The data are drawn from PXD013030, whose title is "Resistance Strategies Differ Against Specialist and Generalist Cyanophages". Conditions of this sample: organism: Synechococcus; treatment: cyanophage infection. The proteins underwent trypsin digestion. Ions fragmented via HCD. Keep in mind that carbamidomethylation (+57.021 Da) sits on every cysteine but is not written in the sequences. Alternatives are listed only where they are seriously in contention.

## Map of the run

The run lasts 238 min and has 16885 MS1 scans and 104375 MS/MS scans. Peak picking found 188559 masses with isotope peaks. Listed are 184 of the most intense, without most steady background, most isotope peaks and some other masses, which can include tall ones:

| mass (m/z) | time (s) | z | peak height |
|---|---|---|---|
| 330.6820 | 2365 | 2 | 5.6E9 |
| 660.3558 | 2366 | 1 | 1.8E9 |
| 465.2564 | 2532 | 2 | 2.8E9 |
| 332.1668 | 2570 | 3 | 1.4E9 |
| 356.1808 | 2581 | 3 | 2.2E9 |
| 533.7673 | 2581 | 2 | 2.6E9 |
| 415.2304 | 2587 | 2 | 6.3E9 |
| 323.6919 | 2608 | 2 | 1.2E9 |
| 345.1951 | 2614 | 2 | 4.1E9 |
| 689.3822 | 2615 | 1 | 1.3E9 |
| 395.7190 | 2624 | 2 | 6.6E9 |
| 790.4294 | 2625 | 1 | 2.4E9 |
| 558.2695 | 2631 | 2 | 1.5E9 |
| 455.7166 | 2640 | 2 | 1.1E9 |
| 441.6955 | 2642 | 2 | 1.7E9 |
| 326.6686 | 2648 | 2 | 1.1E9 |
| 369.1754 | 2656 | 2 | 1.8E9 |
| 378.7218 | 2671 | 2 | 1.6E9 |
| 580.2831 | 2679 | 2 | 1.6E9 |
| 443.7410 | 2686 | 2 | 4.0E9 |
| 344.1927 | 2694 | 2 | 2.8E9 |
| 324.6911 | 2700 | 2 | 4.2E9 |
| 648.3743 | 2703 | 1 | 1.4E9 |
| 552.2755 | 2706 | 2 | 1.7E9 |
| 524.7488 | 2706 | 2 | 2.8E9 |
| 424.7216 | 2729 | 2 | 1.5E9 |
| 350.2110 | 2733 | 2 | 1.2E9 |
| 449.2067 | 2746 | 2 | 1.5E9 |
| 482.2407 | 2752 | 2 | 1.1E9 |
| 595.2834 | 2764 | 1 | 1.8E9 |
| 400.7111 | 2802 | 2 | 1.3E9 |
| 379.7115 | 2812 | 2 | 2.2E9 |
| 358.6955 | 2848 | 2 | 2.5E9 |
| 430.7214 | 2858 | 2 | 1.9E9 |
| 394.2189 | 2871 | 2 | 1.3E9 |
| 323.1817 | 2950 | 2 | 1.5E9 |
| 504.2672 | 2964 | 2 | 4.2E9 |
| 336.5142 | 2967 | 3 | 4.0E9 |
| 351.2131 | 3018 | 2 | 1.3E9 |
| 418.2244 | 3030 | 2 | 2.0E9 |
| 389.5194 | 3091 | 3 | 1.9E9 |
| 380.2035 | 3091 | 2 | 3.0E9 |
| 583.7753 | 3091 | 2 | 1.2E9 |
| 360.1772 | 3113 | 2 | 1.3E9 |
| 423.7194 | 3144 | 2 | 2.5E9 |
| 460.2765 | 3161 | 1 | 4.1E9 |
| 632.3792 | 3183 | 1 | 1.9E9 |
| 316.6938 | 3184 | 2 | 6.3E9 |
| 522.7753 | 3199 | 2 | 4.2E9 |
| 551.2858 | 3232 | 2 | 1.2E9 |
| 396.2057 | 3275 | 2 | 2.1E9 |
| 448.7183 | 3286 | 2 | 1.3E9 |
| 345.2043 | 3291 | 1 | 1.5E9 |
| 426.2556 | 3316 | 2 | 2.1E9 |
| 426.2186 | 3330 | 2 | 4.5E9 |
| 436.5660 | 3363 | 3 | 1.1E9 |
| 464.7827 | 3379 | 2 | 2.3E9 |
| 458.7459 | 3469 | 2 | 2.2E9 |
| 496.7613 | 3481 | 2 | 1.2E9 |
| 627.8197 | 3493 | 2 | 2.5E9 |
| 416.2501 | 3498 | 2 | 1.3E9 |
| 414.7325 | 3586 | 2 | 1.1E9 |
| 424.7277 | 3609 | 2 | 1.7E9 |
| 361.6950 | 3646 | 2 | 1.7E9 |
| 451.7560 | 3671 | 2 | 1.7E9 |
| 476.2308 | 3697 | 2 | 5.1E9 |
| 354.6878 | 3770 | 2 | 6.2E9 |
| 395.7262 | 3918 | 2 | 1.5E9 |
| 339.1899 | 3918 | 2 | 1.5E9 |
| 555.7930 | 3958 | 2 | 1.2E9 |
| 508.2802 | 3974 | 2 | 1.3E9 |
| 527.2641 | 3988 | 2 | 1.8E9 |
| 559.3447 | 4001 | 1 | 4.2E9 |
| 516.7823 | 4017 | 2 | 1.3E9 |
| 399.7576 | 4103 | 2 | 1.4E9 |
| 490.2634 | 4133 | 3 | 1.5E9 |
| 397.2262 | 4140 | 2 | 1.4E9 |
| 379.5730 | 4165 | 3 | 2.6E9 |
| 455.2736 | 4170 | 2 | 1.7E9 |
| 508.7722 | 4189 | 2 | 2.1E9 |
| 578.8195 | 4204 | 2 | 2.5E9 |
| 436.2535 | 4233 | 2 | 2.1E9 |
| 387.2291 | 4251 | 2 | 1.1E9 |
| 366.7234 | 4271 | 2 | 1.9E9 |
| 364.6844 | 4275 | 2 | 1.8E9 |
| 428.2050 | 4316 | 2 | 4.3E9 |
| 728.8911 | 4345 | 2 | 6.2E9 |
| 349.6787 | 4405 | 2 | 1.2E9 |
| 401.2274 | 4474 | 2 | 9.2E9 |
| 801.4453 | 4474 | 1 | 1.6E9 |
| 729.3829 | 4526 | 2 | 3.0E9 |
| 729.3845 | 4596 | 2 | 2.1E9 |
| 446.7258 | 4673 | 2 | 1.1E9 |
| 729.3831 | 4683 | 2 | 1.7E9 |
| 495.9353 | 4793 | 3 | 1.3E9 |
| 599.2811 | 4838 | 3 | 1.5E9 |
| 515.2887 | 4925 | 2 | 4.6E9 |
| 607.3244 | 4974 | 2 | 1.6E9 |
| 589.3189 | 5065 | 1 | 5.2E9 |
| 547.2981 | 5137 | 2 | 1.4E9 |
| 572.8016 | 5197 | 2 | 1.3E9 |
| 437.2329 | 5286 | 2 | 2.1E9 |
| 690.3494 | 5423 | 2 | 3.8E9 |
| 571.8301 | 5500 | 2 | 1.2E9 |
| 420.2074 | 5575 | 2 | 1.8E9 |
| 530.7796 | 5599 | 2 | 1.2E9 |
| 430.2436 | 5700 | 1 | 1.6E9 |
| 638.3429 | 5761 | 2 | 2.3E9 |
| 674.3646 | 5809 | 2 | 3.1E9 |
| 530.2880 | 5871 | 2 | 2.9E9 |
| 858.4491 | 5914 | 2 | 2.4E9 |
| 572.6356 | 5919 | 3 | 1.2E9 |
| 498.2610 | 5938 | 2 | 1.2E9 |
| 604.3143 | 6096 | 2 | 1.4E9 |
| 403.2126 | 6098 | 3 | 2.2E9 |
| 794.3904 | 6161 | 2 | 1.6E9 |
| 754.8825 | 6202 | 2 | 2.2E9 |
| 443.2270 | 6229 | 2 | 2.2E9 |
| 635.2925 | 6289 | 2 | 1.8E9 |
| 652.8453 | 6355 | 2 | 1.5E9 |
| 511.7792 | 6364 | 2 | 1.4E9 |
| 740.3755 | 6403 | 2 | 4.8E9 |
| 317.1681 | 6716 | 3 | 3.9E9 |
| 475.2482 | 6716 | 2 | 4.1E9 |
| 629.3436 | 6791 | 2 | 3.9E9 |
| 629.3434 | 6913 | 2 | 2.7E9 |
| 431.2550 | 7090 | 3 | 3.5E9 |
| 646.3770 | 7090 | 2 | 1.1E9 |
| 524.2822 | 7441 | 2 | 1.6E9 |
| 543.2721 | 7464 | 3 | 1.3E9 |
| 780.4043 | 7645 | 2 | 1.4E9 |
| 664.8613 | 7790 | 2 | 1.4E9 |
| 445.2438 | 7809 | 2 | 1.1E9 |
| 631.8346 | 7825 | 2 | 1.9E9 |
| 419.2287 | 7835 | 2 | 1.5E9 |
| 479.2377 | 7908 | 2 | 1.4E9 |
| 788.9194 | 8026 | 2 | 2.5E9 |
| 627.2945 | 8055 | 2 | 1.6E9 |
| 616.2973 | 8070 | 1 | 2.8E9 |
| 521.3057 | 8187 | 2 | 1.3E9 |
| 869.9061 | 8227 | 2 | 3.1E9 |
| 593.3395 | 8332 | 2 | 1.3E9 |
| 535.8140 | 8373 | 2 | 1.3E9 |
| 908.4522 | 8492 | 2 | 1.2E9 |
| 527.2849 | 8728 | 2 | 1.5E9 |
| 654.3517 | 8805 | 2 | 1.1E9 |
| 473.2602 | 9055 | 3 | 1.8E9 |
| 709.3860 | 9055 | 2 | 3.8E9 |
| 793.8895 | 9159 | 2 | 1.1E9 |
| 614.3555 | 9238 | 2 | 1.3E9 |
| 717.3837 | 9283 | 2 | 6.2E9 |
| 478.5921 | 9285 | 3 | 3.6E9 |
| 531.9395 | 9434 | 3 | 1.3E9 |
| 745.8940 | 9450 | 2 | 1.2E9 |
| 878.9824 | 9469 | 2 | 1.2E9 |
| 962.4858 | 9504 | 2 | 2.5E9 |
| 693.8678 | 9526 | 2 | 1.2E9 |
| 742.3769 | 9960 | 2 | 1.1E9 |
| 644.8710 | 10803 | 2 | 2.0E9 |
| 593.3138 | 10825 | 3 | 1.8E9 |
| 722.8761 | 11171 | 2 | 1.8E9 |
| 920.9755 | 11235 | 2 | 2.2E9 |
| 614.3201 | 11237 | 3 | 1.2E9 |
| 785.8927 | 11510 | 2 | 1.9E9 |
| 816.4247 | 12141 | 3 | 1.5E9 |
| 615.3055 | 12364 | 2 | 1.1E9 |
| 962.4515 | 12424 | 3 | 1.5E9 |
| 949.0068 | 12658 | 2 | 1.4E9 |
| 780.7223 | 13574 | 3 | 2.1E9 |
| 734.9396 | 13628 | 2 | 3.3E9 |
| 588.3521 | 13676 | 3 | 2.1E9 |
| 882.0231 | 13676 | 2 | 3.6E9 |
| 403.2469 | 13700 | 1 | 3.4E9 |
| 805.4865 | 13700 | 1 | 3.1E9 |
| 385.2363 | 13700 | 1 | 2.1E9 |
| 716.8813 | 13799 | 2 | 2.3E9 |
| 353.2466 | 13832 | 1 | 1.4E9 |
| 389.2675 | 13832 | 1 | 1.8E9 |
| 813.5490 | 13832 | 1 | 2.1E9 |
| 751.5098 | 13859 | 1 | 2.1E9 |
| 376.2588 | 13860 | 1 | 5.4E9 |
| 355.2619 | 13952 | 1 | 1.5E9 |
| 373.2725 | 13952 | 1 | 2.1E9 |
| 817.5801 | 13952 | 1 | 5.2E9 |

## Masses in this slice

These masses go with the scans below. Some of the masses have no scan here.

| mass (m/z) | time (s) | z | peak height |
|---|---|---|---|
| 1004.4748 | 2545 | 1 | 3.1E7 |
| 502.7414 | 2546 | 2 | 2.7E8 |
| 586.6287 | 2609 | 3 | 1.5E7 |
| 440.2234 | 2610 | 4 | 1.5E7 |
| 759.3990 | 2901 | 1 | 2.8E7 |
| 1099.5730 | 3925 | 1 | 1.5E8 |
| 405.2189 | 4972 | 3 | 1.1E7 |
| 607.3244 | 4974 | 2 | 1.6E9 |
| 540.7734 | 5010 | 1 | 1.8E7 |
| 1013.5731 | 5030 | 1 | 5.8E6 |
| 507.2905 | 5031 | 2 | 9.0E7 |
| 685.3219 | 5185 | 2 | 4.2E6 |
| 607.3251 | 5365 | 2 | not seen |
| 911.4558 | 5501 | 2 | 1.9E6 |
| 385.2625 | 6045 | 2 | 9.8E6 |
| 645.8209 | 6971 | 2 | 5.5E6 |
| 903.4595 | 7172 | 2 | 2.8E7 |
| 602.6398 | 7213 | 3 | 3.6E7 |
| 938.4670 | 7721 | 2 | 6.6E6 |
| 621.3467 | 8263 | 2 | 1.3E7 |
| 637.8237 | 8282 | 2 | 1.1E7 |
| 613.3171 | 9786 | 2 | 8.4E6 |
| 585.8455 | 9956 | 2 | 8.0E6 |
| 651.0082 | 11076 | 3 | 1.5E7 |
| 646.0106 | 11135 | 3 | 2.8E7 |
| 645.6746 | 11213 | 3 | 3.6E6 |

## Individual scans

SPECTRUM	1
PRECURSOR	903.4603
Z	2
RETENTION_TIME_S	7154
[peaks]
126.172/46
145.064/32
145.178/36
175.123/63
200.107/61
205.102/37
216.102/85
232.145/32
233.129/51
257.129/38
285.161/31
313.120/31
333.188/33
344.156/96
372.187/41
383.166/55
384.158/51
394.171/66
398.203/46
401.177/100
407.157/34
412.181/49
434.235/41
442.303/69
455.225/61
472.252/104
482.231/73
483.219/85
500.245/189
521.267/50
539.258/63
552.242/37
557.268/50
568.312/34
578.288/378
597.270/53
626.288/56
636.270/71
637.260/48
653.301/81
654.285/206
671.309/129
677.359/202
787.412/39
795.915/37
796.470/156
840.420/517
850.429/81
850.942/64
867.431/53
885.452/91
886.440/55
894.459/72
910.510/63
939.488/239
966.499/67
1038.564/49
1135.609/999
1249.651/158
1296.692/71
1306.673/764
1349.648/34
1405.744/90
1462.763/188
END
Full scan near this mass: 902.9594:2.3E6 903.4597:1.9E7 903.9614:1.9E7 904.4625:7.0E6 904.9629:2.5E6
Putative IDs:
  SGAQGVGNPVVYVGSTTGR, secure, 99%
Annotated peaks: 333.188 = y3; 434.235 = y4; 521.267 = y5; 578.288 = y6; 677.359 = y7; 840.420 = y8; 939.488 = y9; 1038.564 = y10; 1135.609 = y11; 568.312 = y11 2+; 1249.651 = y12; 1306.673 = y13; 1405.744 = y14; 1462.763 = y15; 795.915 = y16 2+; 344.156 = b4; 401.177 = b5; 500.245 = b6; 557.268 = b7; 671.309 = b8; 867.431 = b10; 966.499 = b11; 850.942 = y18-H2O 2+; 383.166 = b5-H2O; 482.231 = b6-H2O; 483.219 = b6-NH3; 539.258 = b7-H2O; 653.301 = b8-H2O; 654.285 = b8-NH3; 472.252 = a6; 894.459 = precursor-H2O 2+

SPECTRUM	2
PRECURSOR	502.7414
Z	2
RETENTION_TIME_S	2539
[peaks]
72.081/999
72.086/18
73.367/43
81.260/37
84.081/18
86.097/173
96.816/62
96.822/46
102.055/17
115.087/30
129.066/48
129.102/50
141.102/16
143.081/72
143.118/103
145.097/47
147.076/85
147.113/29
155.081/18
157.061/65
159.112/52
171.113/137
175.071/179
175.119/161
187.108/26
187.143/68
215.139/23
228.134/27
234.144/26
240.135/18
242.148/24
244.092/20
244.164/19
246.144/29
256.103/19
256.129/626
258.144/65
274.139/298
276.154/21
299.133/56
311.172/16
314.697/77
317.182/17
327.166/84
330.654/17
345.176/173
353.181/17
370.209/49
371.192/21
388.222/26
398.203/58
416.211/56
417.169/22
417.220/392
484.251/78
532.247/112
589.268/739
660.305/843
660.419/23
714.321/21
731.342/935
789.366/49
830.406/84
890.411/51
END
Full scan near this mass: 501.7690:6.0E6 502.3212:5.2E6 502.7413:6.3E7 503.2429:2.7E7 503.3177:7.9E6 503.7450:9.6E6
Putative IDs:
  SSVAAGDGANR, secure, 99%
Annotated peaks: 175.119 = y1; 417.220 = y4; 532.247 = y5; 589.268 = y6; 660.305 = y7; 330.654 = y7 2+; 731.342 = y8; 830.406 = y9; 175.071 = b2; 274.139 = b3; 345.176 = b4; 416.211 = b5; 714.321 = y8-NH3; 157.061 = b2-H2O; 256.129 = b3-H2O; 327.166 = b4-H2O; 398.203 = b5-H2O; 147.076 = a2; 246.144 = a3; 317.182 = a4; 115.087 = AA-CO internal; 129.066 = AG internal; 143.081 = AA internal; 143.118 = VA-CO internal; 159.112 = SV-CO internal; 171.113 = VA internal; 187.108 = SV internal; 240.135 = SVA-H2O internal; 242.148 = VAA internal; 244.092 = AGD internal; 258.144 = SVA internal; 72.081 = imm. V

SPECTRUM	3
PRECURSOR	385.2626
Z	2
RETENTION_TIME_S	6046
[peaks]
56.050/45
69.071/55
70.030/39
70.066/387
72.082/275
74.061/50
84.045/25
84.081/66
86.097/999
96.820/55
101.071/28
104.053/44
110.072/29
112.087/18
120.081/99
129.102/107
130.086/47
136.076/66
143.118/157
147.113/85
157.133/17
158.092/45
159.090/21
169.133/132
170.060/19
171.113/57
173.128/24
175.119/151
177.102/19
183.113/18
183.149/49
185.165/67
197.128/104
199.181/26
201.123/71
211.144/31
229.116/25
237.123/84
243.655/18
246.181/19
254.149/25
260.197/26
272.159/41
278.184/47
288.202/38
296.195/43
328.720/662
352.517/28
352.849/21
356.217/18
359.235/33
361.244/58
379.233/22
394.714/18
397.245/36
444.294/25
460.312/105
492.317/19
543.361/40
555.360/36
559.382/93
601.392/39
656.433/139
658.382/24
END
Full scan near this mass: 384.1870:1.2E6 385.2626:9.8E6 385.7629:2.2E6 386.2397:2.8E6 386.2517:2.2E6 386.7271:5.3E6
Putative IDs:
  LPVVITK, uncertain, 60%
Annotated peaks: 147.113 = y1; 361.244 = y3; 460.312 = y4; 559.382 = y5; 656.433 = y6; 328.720 = y6 2+; 211.144 = b2; 129.102 = y1-H2O; 130.086 = y1-NH3; 183.149 = a2; 169.133 = PV-CO internal; 197.128 = PV internal; 296.195 = PVV internal; 70.066 = imm. P; 72.082 = imm. V; 74.061 = imm. T; 84.081 = imm. K-NH3; 86.097 = imm. L/I

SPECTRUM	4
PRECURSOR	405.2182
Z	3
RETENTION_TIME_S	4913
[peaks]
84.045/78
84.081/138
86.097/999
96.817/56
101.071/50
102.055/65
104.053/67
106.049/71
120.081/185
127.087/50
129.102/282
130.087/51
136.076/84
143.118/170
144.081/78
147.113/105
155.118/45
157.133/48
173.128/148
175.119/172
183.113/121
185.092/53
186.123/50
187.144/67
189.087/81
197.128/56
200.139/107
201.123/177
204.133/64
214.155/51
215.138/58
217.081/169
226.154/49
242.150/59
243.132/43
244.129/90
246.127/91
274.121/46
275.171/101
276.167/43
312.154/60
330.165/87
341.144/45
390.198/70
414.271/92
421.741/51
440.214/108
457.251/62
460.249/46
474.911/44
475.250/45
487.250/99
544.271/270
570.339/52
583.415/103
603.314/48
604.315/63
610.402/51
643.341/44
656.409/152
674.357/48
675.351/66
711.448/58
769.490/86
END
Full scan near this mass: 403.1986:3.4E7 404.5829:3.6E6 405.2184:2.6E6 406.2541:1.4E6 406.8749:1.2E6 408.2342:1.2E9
Putative IDs:
  EVTAGLVGPDAGK, secure, 99%
Annotated peaks: 147.113 = y1; 204.133 = y2; 275.171 = y3; 390.198 = y4; 487.250 = y5; 244.129 = y5 2+; 544.271 = y6; 643.341 = y7; 330.165 = b3; 129.102 = y1-H2O; 130.087 = y1-NH3; 186.123 = y2-H2O; 312.154 = b3-H2O; 440.214 = b5-H2O; 102.055 = a1; 201.123 = a2; 242.150 = AGL internal; 341.144 = GPDA internal; 84.045 = imm. E-H2O; 84.081 = imm. K-NH3; 86.097 = imm. L/I

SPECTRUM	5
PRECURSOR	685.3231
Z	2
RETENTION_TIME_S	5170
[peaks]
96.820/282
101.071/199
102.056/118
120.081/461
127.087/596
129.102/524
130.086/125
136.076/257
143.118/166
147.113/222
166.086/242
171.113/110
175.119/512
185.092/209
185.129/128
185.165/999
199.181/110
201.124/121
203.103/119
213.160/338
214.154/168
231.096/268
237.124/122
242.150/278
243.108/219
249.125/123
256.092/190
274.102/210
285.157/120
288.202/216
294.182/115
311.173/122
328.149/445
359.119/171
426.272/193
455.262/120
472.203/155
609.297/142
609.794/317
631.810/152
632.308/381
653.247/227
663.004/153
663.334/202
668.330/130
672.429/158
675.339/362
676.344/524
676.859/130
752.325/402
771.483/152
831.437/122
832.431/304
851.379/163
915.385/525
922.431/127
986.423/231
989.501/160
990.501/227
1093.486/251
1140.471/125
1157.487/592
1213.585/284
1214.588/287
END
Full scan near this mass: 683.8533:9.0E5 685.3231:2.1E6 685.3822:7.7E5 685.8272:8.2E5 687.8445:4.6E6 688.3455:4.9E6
Putative IDs:
  VLGNAYVM[Oxidation]DSER, secure, 99%
Annotated peaks: 175.119 = y1; 752.325 = y6; 915.385 = y7; 986.423 = y8; 1157.487 = y10; 213.160 = b2; 455.262 = b5; 922.431 = y8-CH4SO; 1093.486 = y10-CH4SO; 1140.471 = y10-NH3; 185.165 = a2; 243.108 = GNA internal; 285.157 = LGN internal; 102.056 = imm. E; 136.076 = imm. Y

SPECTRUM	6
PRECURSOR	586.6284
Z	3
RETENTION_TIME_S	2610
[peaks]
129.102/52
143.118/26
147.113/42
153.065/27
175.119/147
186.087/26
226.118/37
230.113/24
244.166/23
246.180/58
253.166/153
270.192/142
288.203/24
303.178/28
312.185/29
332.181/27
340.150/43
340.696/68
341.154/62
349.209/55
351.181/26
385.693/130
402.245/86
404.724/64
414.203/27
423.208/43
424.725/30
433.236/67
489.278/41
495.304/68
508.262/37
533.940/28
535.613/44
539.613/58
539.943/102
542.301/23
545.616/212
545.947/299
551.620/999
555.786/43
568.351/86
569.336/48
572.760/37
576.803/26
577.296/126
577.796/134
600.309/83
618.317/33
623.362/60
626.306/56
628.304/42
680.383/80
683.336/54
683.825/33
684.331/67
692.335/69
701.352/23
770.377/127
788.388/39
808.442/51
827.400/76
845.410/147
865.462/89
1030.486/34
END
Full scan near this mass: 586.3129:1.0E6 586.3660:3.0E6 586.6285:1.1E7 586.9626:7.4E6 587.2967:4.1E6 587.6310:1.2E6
Putative IDs: unknown

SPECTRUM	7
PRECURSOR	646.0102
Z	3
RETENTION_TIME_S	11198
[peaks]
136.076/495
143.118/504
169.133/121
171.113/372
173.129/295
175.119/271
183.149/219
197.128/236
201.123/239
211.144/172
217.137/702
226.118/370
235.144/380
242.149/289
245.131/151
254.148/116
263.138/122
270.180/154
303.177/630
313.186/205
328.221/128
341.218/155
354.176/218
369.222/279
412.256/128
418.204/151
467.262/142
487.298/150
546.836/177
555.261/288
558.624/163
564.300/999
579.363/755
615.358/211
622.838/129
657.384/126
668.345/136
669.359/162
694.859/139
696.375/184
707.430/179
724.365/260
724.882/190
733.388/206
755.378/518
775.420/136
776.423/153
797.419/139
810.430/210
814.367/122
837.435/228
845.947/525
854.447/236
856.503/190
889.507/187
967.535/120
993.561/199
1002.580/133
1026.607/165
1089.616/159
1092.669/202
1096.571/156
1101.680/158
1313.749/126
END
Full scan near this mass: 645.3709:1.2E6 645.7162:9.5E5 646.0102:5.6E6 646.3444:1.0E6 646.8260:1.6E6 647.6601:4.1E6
Putative IDs:
  MLPQQLQELVSLHDQR as its M+1 isotope, secure, 99%
Annotated peaks: 175.119 = y1; 303.177 = y2; 418.204 = y3; 555.261 = y4; 668.345 = y5; 755.378 = y6; 854.447 = y7; 967.535 = y8; 1096.571 = y9; 669.359 = y11 2+; 733.388 = y12 2+; 797.419 = y13 2+; 845.947 = y14 2+; 564.300 = y14 3+; 245.131 = b2; 724.882 = y12-NH3 2+; 217.137 = a2; 354.176 = PQQ internal; 467.262 = LPQQ internal; 724.365 = PQQLQE internal

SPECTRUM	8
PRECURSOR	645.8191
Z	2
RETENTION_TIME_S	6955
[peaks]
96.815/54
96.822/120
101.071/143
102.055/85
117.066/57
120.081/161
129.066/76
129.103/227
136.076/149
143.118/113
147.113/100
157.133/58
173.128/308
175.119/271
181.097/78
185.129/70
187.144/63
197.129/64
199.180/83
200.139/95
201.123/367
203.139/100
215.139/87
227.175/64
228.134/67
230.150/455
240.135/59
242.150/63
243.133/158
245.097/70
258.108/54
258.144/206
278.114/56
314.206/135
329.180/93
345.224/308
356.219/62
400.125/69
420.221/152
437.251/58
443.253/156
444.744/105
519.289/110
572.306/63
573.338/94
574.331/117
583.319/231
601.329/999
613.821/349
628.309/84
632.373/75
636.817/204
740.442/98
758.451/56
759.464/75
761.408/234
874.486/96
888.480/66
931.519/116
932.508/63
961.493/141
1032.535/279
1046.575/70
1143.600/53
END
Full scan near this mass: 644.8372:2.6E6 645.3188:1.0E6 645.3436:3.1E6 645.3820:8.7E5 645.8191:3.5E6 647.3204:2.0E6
Putative IDs:
  M[Oxidation]PDGIELVASSR, secure, 99%
Annotated peaks: 175.119 = y1; 420.221 = y4; 519.289 = y5; 632.373 = y6; 761.408 = y7; 931.519 = y9; 1143.600 = y11; 572.306 = y11 2+; 245.097 = b2; 181.097 = b2-CH4SO; 613.821 = precursor-CH4SO 2+; 636.817 = precursor-H2O 2+; 102.055 = imm. E

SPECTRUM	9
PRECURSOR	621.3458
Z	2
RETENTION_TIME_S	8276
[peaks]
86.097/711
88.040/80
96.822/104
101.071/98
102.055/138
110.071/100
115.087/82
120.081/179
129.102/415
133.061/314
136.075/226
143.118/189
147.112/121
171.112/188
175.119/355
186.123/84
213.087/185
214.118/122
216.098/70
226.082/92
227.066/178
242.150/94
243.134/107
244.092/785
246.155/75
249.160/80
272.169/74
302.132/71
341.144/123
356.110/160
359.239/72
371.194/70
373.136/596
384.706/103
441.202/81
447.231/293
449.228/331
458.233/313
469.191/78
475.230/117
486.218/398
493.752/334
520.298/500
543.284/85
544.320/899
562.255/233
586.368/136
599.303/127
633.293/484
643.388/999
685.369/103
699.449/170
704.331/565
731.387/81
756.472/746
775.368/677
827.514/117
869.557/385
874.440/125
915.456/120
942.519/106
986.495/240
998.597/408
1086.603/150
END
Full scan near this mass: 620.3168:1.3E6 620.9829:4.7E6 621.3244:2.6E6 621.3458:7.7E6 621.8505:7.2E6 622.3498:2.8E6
Putative IDs:
  DQELLVGQLAR, secure, 99%
Annotated peaks: 175.119 = y1; 246.155 = y2; 359.239 = y3; 544.320 = y5; 643.388 = y6; 756.472 = y7; 869.557 = y8; 998.597 = y9; 244.092 = b2; 373.136 = b3; 486.218 = b4; 599.303 = b5; 226.082 = b2-H2O; 227.066 = b2-NH3; 356.110 = b3-NH3; 469.191 = b4-NH3; 88.040 = a1; 216.098 = a2; 242.150 = QL internal; 243.134 = EL internal; 371.194 = QEL internal; 86.097 = imm. L/I; 101.071 = imm. Q; 102.055 = imm. E

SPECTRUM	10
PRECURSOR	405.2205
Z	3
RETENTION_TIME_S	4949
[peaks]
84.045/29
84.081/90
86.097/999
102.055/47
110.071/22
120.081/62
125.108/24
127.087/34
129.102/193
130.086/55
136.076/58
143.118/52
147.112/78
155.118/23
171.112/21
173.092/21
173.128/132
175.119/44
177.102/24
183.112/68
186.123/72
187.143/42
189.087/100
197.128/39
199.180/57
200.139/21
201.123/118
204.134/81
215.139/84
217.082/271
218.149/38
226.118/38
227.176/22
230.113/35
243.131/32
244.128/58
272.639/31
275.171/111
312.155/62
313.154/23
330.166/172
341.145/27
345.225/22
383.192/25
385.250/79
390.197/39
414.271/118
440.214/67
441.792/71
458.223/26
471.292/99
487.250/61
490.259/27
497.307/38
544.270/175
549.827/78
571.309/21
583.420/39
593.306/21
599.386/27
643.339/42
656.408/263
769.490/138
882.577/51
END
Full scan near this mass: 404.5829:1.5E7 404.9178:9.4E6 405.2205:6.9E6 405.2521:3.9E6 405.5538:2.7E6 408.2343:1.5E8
The same precursor as scan 4. The peaks in common include that scan's y1, y2, y3, y4, y5, y5 2+, y6 and y7.
Putative IDs:
  EVTAGLVGPDAGK, secure, 99%
Annotated peaks: 147.112 = y1; 204.134 = y2; 275.171 = y3; 390.197 = y4; 487.250 = y5; 244.128 = y5 2+; 544.270 = y6; 272.639 = y6 2+; 643.339 = y7; 330.166 = b3; 458.223 = b5; 571.309 = b6; 129.102 = y1-H2O; 130.086 = y1-NH3; 186.123 = y2-H2O; 312.155 = b3-H2O; 383.192 = b4-H2O; 440.214 = b5-H2O; 102.055 = a1; 201.123 = a2; 143.118 = GL-CO internal; 171.112 = GL internal; 173.092 = TA internal; 230.113 = TAG internal; 341.145 = GPDA internal; 84.045 = imm. E-H2O; 84.081 = imm. K-NH3; 86.097 = imm. L/I

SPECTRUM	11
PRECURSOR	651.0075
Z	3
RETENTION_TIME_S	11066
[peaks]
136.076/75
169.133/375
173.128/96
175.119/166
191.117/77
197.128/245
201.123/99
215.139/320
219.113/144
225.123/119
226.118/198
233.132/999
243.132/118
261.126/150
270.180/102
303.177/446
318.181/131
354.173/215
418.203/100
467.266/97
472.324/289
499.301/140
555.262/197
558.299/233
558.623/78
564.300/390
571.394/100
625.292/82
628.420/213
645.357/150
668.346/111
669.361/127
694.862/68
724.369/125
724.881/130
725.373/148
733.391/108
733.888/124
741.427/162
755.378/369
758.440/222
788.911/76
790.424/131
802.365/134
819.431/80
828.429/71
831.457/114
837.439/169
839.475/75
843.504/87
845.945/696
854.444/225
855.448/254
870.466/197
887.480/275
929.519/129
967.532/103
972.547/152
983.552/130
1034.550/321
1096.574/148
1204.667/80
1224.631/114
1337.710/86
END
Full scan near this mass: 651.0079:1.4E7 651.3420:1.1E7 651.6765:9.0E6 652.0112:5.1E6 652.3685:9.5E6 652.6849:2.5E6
Putative IDs:
  M[Oxidation]LPQQLQELVSLHDQR, secure, 99%
Annotated peaks: 175.119 = y1; 303.177 = y2; 418.203 = y3; 555.262 = y4; 668.346 = y5; 755.378 = y6; 854.444 = y7; 967.532 = y8; 1096.574 = y9; 1224.631 = y10; 1337.710 = y11; 669.361 = y11 2+; 733.391 = y12 2+; 845.945 = y14 2+; 564.300 = y14 3+; 261.126 = b2; 724.881 = y12-NH3 2+; 788.911 = y13-NH3 2+; 197.128 = b2-CH4SO; 233.132 = a2; 173.128 = SL-CO internal; 201.123 = SL internal; 226.118 = PQ internal; 733.888 = y12 2+ iso1
Another precursor seems to contribute: EIELEDHIENTGVALIR (3+), giving 243.132 = b2; 472.324 = y4; 571.394 = y5; 843.504 = y8; 972.547 = y9

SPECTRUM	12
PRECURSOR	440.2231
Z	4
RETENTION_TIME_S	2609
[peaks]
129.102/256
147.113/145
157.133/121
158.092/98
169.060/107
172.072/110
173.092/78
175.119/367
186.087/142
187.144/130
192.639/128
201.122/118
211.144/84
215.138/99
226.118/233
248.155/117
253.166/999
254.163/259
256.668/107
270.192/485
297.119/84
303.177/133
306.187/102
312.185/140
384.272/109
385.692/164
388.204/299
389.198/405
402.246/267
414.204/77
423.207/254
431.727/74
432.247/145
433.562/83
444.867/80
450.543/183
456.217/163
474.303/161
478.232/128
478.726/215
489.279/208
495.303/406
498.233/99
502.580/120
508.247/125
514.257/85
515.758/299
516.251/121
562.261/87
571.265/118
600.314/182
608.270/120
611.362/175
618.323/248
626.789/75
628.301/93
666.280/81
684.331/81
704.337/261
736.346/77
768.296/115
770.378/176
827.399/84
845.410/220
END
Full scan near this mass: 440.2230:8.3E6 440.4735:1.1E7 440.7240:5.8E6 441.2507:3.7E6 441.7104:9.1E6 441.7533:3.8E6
Putative IDs: unassigned

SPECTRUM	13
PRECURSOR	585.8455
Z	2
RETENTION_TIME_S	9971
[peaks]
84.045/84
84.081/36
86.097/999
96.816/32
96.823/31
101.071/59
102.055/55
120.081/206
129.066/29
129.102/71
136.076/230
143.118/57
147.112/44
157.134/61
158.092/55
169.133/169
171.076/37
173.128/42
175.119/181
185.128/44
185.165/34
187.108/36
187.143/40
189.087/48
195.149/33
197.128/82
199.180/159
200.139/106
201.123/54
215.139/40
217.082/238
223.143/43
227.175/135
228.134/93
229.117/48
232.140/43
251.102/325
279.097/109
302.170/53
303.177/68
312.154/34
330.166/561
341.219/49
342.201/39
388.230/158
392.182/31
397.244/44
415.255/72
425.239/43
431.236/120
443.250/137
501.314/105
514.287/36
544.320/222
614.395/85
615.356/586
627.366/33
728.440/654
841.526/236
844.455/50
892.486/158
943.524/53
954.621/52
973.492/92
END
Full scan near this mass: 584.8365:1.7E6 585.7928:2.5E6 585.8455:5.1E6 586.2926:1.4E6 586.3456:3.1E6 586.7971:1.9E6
Putative IDs:
  TDLLLALQQR, secure, 99%
Annotated peaks: 175.119 = y1; 303.177 = y2; 431.236 = y3; 544.320 = y4; 615.356 = y5; 728.440 = y6; 841.526 = y7; 217.082 = b2; 330.166 = b3; 443.250 = b4; 627.366 = b6; 158.092 = y1-NH3; 312.154 = b3-H2O; 425.239 = b4-H2O; 189.087 = a2; 302.170 = a3; 415.255 = a4; 157.134 = LA-CO internal; 185.128 = LA internal; 199.180 = LL-CO internal; 201.123 = DL-CO internal; 227.175 = LL internal; 229.117 = DL internal; 342.201 = DLL internal; 84.045 = imm. Q-NH3; 86.097 = imm. L/I; 101.071 = imm. Q

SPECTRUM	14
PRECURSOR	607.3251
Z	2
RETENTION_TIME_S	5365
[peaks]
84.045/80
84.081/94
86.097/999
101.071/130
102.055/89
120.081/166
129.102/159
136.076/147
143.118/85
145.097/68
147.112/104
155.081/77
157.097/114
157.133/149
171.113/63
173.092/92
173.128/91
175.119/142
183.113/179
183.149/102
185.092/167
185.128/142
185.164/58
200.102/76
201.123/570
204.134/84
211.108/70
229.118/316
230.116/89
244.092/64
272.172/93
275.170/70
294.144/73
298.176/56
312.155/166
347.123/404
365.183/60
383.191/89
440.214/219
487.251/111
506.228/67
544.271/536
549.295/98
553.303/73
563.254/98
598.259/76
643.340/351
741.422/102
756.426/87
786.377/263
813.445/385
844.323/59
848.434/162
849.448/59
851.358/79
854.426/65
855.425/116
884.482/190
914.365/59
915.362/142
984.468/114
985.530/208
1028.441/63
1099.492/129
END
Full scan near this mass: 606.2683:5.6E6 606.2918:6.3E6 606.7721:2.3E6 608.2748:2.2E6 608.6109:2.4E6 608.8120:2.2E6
The same neutral mass as scan 4, in a different charge state, but 8 min later. Recurring here: that scan's y1, y2, y3, y5, y6 and y7.
Putative IDs:
  EVTAGLVGPDAGK, secure, 99%
Annotated peaks: 147.112 = y1; 204.134 = y2; 275.170 = y3; 487.251 = y5; 544.271 = y6; 643.340 = y7; 756.426 = y8; 813.445 = y9; 884.482 = y10; 985.530 = y11; 229.118 = b2; 129.102 = y1-H2O; 211.108 = b2-H2O; 312.155 = b3-H2O; 383.191 = b4-H2O; 440.214 = b5-H2O; 553.303 = b6-H2O; 102.055 = a1; 201.123 = a2; 143.118 = GL-CO internal; 145.097 = TA-CO internal; 155.081 = GP internal; 157.097 = VG internal; 171.113 = GL internal; 173.092 = TA internal; 244.092 = DAG internal; 84.045 = imm. E-H2O; 84.081 = imm. K-NH3; 86.097 = imm. L/I

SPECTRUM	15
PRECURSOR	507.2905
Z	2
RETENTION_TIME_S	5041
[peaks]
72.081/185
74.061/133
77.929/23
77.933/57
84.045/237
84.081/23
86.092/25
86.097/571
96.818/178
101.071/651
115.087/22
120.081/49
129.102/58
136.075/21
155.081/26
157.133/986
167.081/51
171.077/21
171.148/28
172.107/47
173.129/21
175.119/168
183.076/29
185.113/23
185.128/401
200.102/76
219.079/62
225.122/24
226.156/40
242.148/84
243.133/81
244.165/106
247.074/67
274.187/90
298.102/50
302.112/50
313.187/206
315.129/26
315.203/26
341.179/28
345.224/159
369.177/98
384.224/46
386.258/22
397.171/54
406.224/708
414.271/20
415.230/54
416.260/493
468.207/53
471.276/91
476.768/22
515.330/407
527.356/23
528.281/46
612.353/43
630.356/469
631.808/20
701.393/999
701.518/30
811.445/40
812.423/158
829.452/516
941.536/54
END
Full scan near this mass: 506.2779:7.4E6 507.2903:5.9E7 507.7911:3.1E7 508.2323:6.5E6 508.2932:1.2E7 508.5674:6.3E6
Putative IDs:
  ALQADVAAVR, secure, 99%
Annotated peaks: 175.119 = y1; 274.187 = y2; 345.224 = y3; 416.260 = y4; 515.330 = y5; 630.356 = y6; 701.393 = y7; 829.452 = y8; 415.230 = y8 2+; 185.128 = b2; 313.187 = b3; 384.224 = b4; 811.445 = y8-H2O; 812.423 = y8-NH3; 406.224 = y8-H2O 2+; 157.133 = a2; 172.107 = QA-CO internal; 200.102 = QA internal; 242.148 = LQ internal; 315.129 = QAD internal; 72.081 = imm. V; 84.045 = imm. Q-NH3; 86.097 = imm. L/I; 101.071 = imm. Q

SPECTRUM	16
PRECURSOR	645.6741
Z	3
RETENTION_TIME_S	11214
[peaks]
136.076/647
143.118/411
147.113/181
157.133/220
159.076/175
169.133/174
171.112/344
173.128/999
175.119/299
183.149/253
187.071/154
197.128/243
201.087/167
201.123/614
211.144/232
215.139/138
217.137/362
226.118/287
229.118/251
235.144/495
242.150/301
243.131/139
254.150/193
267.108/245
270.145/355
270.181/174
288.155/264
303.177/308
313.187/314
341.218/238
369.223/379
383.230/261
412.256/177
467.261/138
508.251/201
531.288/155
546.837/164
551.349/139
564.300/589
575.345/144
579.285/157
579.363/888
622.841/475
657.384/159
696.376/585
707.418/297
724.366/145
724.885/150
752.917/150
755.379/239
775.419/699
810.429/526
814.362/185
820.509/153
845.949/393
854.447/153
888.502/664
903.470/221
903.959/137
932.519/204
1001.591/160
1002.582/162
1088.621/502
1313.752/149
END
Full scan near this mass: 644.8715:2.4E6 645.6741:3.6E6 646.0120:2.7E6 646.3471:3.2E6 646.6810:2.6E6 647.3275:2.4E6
Against scan 11, this peptide measures about 16.00 Da lighter. Shared peaks include that scan's y1, y2, y6, y7, y14 2+ and y14 3+.
Putative IDs:
  MLPQQLQELVSLHDQR, probable, 90%
Annotated peaks: 175.119 = y1; 303.177 = y2; 755.379 = y6; 854.447 = y7; 845.949 = y14 2+; 564.300 = y14 3+; 724.885 = y12-NH3 2+; 217.137 = a2

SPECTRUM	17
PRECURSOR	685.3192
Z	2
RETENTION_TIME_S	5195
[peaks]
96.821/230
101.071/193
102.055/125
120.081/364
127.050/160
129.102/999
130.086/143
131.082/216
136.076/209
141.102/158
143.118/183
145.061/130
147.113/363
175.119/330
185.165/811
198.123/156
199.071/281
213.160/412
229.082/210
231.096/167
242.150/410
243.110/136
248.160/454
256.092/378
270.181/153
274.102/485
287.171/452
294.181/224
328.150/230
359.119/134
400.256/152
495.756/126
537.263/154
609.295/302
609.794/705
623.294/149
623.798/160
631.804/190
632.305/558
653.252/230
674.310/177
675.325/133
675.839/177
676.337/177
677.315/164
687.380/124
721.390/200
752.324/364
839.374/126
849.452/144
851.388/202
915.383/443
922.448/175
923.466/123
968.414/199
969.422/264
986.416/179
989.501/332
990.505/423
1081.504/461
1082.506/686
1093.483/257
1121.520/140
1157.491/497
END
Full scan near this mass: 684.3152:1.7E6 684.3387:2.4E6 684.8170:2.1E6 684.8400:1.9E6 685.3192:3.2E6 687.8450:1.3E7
Same precursor as scan 5 and at about the same time. The peaks in common include that scan's b2, y1, y6, y7, y8 and y10.
Putative IDs:
  VLGNAYVM[Oxidation]DSER, probable, 90%
Annotated peaks: 175.119 = y1; 653.252 = y5; 752.324 = y6; 915.383 = y7; 986.416 = y8; 1157.491 = y10; 213.160 = b2; 270.181 = b3; 851.388 = y7-CH4SO; 968.414 = y8-H2O; 1093.483 = y10-CH4SO; 185.165 = a2; 243.110 = GNA internal; 102.055 = imm. E; 136.076 = imm. Y

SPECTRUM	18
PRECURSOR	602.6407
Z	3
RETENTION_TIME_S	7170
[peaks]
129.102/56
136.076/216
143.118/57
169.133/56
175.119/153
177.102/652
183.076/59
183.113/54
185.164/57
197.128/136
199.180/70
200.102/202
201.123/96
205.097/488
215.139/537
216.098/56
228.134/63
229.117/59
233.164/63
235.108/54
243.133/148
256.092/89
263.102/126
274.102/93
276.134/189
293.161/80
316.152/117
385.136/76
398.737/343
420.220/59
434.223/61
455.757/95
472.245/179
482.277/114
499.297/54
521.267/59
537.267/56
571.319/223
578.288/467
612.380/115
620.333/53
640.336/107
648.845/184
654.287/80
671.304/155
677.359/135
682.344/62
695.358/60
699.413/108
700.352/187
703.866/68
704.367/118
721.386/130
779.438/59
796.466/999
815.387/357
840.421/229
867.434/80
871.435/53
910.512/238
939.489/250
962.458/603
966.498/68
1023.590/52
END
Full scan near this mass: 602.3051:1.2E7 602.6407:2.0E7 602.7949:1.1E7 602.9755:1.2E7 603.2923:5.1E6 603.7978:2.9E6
Same neutral mass as scan 1, in a different charge state and at about the same time. The peaks in common include scan 1's b8, b10, b11, y5, y6, y7, y8 and y9.
Putative IDs:
  SGAQGVGNPVVYVGSTTGR, probable, 90%
Annotated peaks: 175.119 = y1; 521.267 = y5; 578.288 = y6; 677.359 = y7; 840.421 = y8; 939.489 = y9; 216.098 = b3; 671.304 = b8; 867.434 = b10; 966.498 = b11; 654.287 = b8-NH3; 136.076 = imm. Y
Another precursor seems to contribute: EIFDEVRPEA (2+), giving 243.133 = b2; 316.152 = y3; 571.319 = y5; 815.387 = y7; 962.458 = y8

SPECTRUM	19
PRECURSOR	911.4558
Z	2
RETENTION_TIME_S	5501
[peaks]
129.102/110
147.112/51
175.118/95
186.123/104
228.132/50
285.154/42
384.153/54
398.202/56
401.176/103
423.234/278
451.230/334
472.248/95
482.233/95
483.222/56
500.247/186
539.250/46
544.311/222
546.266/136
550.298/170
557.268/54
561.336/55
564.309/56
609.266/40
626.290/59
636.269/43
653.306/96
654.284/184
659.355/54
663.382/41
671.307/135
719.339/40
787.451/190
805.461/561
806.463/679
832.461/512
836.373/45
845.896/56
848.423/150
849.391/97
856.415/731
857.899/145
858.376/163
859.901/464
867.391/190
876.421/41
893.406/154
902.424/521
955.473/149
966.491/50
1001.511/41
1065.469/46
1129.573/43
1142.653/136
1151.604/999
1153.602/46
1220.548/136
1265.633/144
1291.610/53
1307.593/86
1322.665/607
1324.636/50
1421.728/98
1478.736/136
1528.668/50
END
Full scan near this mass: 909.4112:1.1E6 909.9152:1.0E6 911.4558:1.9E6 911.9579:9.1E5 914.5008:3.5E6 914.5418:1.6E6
Putative IDs: unidentified

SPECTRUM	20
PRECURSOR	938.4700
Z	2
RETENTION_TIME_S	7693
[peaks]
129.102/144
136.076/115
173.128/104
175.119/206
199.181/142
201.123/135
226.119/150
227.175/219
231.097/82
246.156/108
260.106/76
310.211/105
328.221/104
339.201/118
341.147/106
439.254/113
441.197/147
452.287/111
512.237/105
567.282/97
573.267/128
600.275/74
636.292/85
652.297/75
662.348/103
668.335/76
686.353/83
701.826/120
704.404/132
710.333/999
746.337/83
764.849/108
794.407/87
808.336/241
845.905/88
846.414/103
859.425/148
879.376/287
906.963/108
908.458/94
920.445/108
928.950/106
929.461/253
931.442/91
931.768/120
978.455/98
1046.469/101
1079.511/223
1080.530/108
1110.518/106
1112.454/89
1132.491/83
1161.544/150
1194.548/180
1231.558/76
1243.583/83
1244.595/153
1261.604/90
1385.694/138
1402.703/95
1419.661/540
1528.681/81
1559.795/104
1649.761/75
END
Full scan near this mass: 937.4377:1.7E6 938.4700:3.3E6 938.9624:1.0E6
Putative IDs:
  LLTEPQDGNNSFNSLAR, probable, 90%
Annotated peaks: 175.119 = y1; 246.156 = y2; 794.407 = y7; 908.458 = y8; 1194.548 = y11; 1419.661 = y13; 710.333 = y13 2+; 1649.761 = y15; 227.175 = b2; 328.221 = b3; 701.826 = y13-NH3 2+; 310.211 = b3-H2O; 439.254 = b4-H2O; 199.181 = a2; 929.461 = precursor-H2O 2+; 341.147 = PQD internal

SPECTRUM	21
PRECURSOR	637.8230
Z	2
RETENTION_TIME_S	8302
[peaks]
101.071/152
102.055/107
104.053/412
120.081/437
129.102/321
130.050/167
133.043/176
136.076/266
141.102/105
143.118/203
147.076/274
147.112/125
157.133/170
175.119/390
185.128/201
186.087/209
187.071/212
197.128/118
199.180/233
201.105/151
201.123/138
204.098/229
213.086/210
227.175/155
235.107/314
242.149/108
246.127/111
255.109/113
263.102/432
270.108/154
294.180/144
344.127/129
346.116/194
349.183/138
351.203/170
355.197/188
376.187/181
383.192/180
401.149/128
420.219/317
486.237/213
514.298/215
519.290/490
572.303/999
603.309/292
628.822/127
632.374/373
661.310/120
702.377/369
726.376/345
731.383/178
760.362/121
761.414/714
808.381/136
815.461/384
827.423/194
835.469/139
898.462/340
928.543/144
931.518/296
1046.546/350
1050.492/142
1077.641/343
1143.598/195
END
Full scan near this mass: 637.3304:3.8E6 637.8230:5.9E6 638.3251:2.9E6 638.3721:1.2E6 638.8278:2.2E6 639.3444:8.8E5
Compared with scan 8, the neutral mass is about 15.99 Da lighter. Shared peaks include scan 8's y1, y4, y5, y6, y7, y9, y11 and y11 2+.
Putative IDs:
  MPDGIELVASSR, secure, 99%
Annotated peaks: 175.119 = y1; 349.183 = y3; 420.219 = y4; 519.290 = y5; 632.374 = y6; 761.414 = y7; 931.518 = y9; 1046.546 = y10; 1143.598 = y11; 572.303 = y11 2+; 344.127 = b3; 401.149 = b4; 201.105 = a2; 628.822 = precursor-H2O 2+; 270.108 = PDG internal; 383.192 = PDGI internal; 102.055 = imm. E; 104.053 = imm. M

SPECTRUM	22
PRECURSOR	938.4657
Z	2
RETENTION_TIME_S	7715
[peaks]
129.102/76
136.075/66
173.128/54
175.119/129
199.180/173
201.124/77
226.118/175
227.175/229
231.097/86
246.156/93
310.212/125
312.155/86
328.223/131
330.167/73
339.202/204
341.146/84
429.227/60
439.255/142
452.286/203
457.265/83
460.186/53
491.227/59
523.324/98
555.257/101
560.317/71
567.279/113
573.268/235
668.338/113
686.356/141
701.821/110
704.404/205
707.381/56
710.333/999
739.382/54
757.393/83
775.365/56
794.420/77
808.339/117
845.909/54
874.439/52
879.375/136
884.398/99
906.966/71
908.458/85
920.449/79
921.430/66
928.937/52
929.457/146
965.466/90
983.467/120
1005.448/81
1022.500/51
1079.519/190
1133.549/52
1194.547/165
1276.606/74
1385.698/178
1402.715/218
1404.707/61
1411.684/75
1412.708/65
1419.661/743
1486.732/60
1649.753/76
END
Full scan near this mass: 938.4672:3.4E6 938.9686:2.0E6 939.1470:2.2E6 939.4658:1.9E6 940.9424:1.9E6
Same precursor as scan 20 and at about the same time. Recurring here: scan 20's y1, y2, y7, y8, y11, y13, y13 2+ and y15.
Putative IDs:
  LLTEPQDGNNSFNSLAR, secure, 99%
Annotated peaks: 175.119 = y1; 246.156 = y2; 560.317 = y5; 707.381 = y6; 794.420 = y7; 908.458 = y8; 1022.500 = y9; 1079.519 = y10; 1194.547 = y11; 1419.661 = y13; 710.333 = y13 2+; 1649.753 = y15; 227.175 = b2; 328.223 = b3; 457.265 = b4; 701.821 = y13-NH3 2+; 310.212 = b3-H2O; 439.255 = b4-H2O; 199.180 = a2; 929.457 = precursor-H2O 2+; 173.128 = SL-CO internal; 201.124 = SL internal; 226.118 = PQ internal; 231.097 = TE internal; 341.146 = PQD internal

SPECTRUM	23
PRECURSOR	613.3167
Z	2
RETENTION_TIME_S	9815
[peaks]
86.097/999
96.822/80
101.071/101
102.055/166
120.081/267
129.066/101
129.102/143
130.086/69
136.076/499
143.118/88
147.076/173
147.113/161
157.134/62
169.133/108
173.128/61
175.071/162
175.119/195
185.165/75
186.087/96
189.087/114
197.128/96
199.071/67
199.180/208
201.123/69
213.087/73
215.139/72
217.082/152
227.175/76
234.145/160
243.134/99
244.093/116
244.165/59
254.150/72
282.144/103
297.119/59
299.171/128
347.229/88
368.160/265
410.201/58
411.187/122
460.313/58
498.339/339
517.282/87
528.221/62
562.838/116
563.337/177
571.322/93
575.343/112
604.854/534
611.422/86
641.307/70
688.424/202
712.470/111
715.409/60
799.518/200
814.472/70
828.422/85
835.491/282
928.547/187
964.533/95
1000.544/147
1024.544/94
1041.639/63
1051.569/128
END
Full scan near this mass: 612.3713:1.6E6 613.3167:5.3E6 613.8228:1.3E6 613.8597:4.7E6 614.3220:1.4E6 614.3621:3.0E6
Putative IDs:
  SSSEFLDIISK, secure, 99%
Annotated peaks: 147.113 = y1; 234.145 = y2; 347.229 = y3; 460.313 = y4; 575.343 = y5; 688.424 = y6; 835.491 = y7; 964.533 = y8; 1051.569 = y9; 175.071 = b2; 129.102 = y1-H2O; 130.086 = y1-NH3; 517.282 = y9-H2O 2+; 244.093 = b3-H2O; 147.076 = a2; 86.097 = imm. L/I; 102.055 = imm. E; 120.081 = imm. F
Another precursor seems to contribute: QGLESTLPLLR (2+), giving 175.119 = y1; 186.087 = b2; 299.171 = b3; 498.339 = y4; 611.422 = y5; 712.470 = y6; 928.547 = y8

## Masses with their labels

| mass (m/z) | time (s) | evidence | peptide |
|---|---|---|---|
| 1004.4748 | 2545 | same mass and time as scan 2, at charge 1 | SSVAAGDGANR |
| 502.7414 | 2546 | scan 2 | SSVAAGDGANR |
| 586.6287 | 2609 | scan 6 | not assigned |
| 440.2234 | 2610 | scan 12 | not assigned |
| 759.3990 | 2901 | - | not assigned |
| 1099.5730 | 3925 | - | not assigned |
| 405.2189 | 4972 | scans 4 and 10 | EVTAGLVGPDAGK |
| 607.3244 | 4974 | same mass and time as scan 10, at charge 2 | EVTAGLVGPDAGK |
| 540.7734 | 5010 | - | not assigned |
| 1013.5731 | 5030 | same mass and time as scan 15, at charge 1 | ALQADVAAVR |
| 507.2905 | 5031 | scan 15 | ALQADVAAVR |
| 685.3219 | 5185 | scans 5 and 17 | VLGNAYVM[Oxidation]DSER |
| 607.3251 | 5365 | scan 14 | EVTAGLVGPDAGK |
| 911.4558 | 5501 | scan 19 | not assigned |
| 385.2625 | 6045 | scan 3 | LPVVITK (uncertain) |
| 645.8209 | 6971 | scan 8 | M[Oxidation]PDGIELVASSR |
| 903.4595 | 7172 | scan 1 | SGAQGVGNPVVYVGSTTGR |
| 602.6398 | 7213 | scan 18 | SGAQGVGNPVVYVGSTTGR |
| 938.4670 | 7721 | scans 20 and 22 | LLTEPQDGNNSFNSLAR |
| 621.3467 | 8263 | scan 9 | DQELLVGQLAR |
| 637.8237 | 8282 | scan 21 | MPDGIELVASSR |
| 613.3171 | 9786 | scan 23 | SSSEFLDIISK |
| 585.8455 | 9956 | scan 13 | TDLLLALQQR |
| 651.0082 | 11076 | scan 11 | M[Oxidation]LPQQLQELVSLHDQR |
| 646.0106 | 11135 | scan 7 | MLPQQLQELVSLHDQR as its M+1 isotope |
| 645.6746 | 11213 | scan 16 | MLPQQLQELVSLHDQR |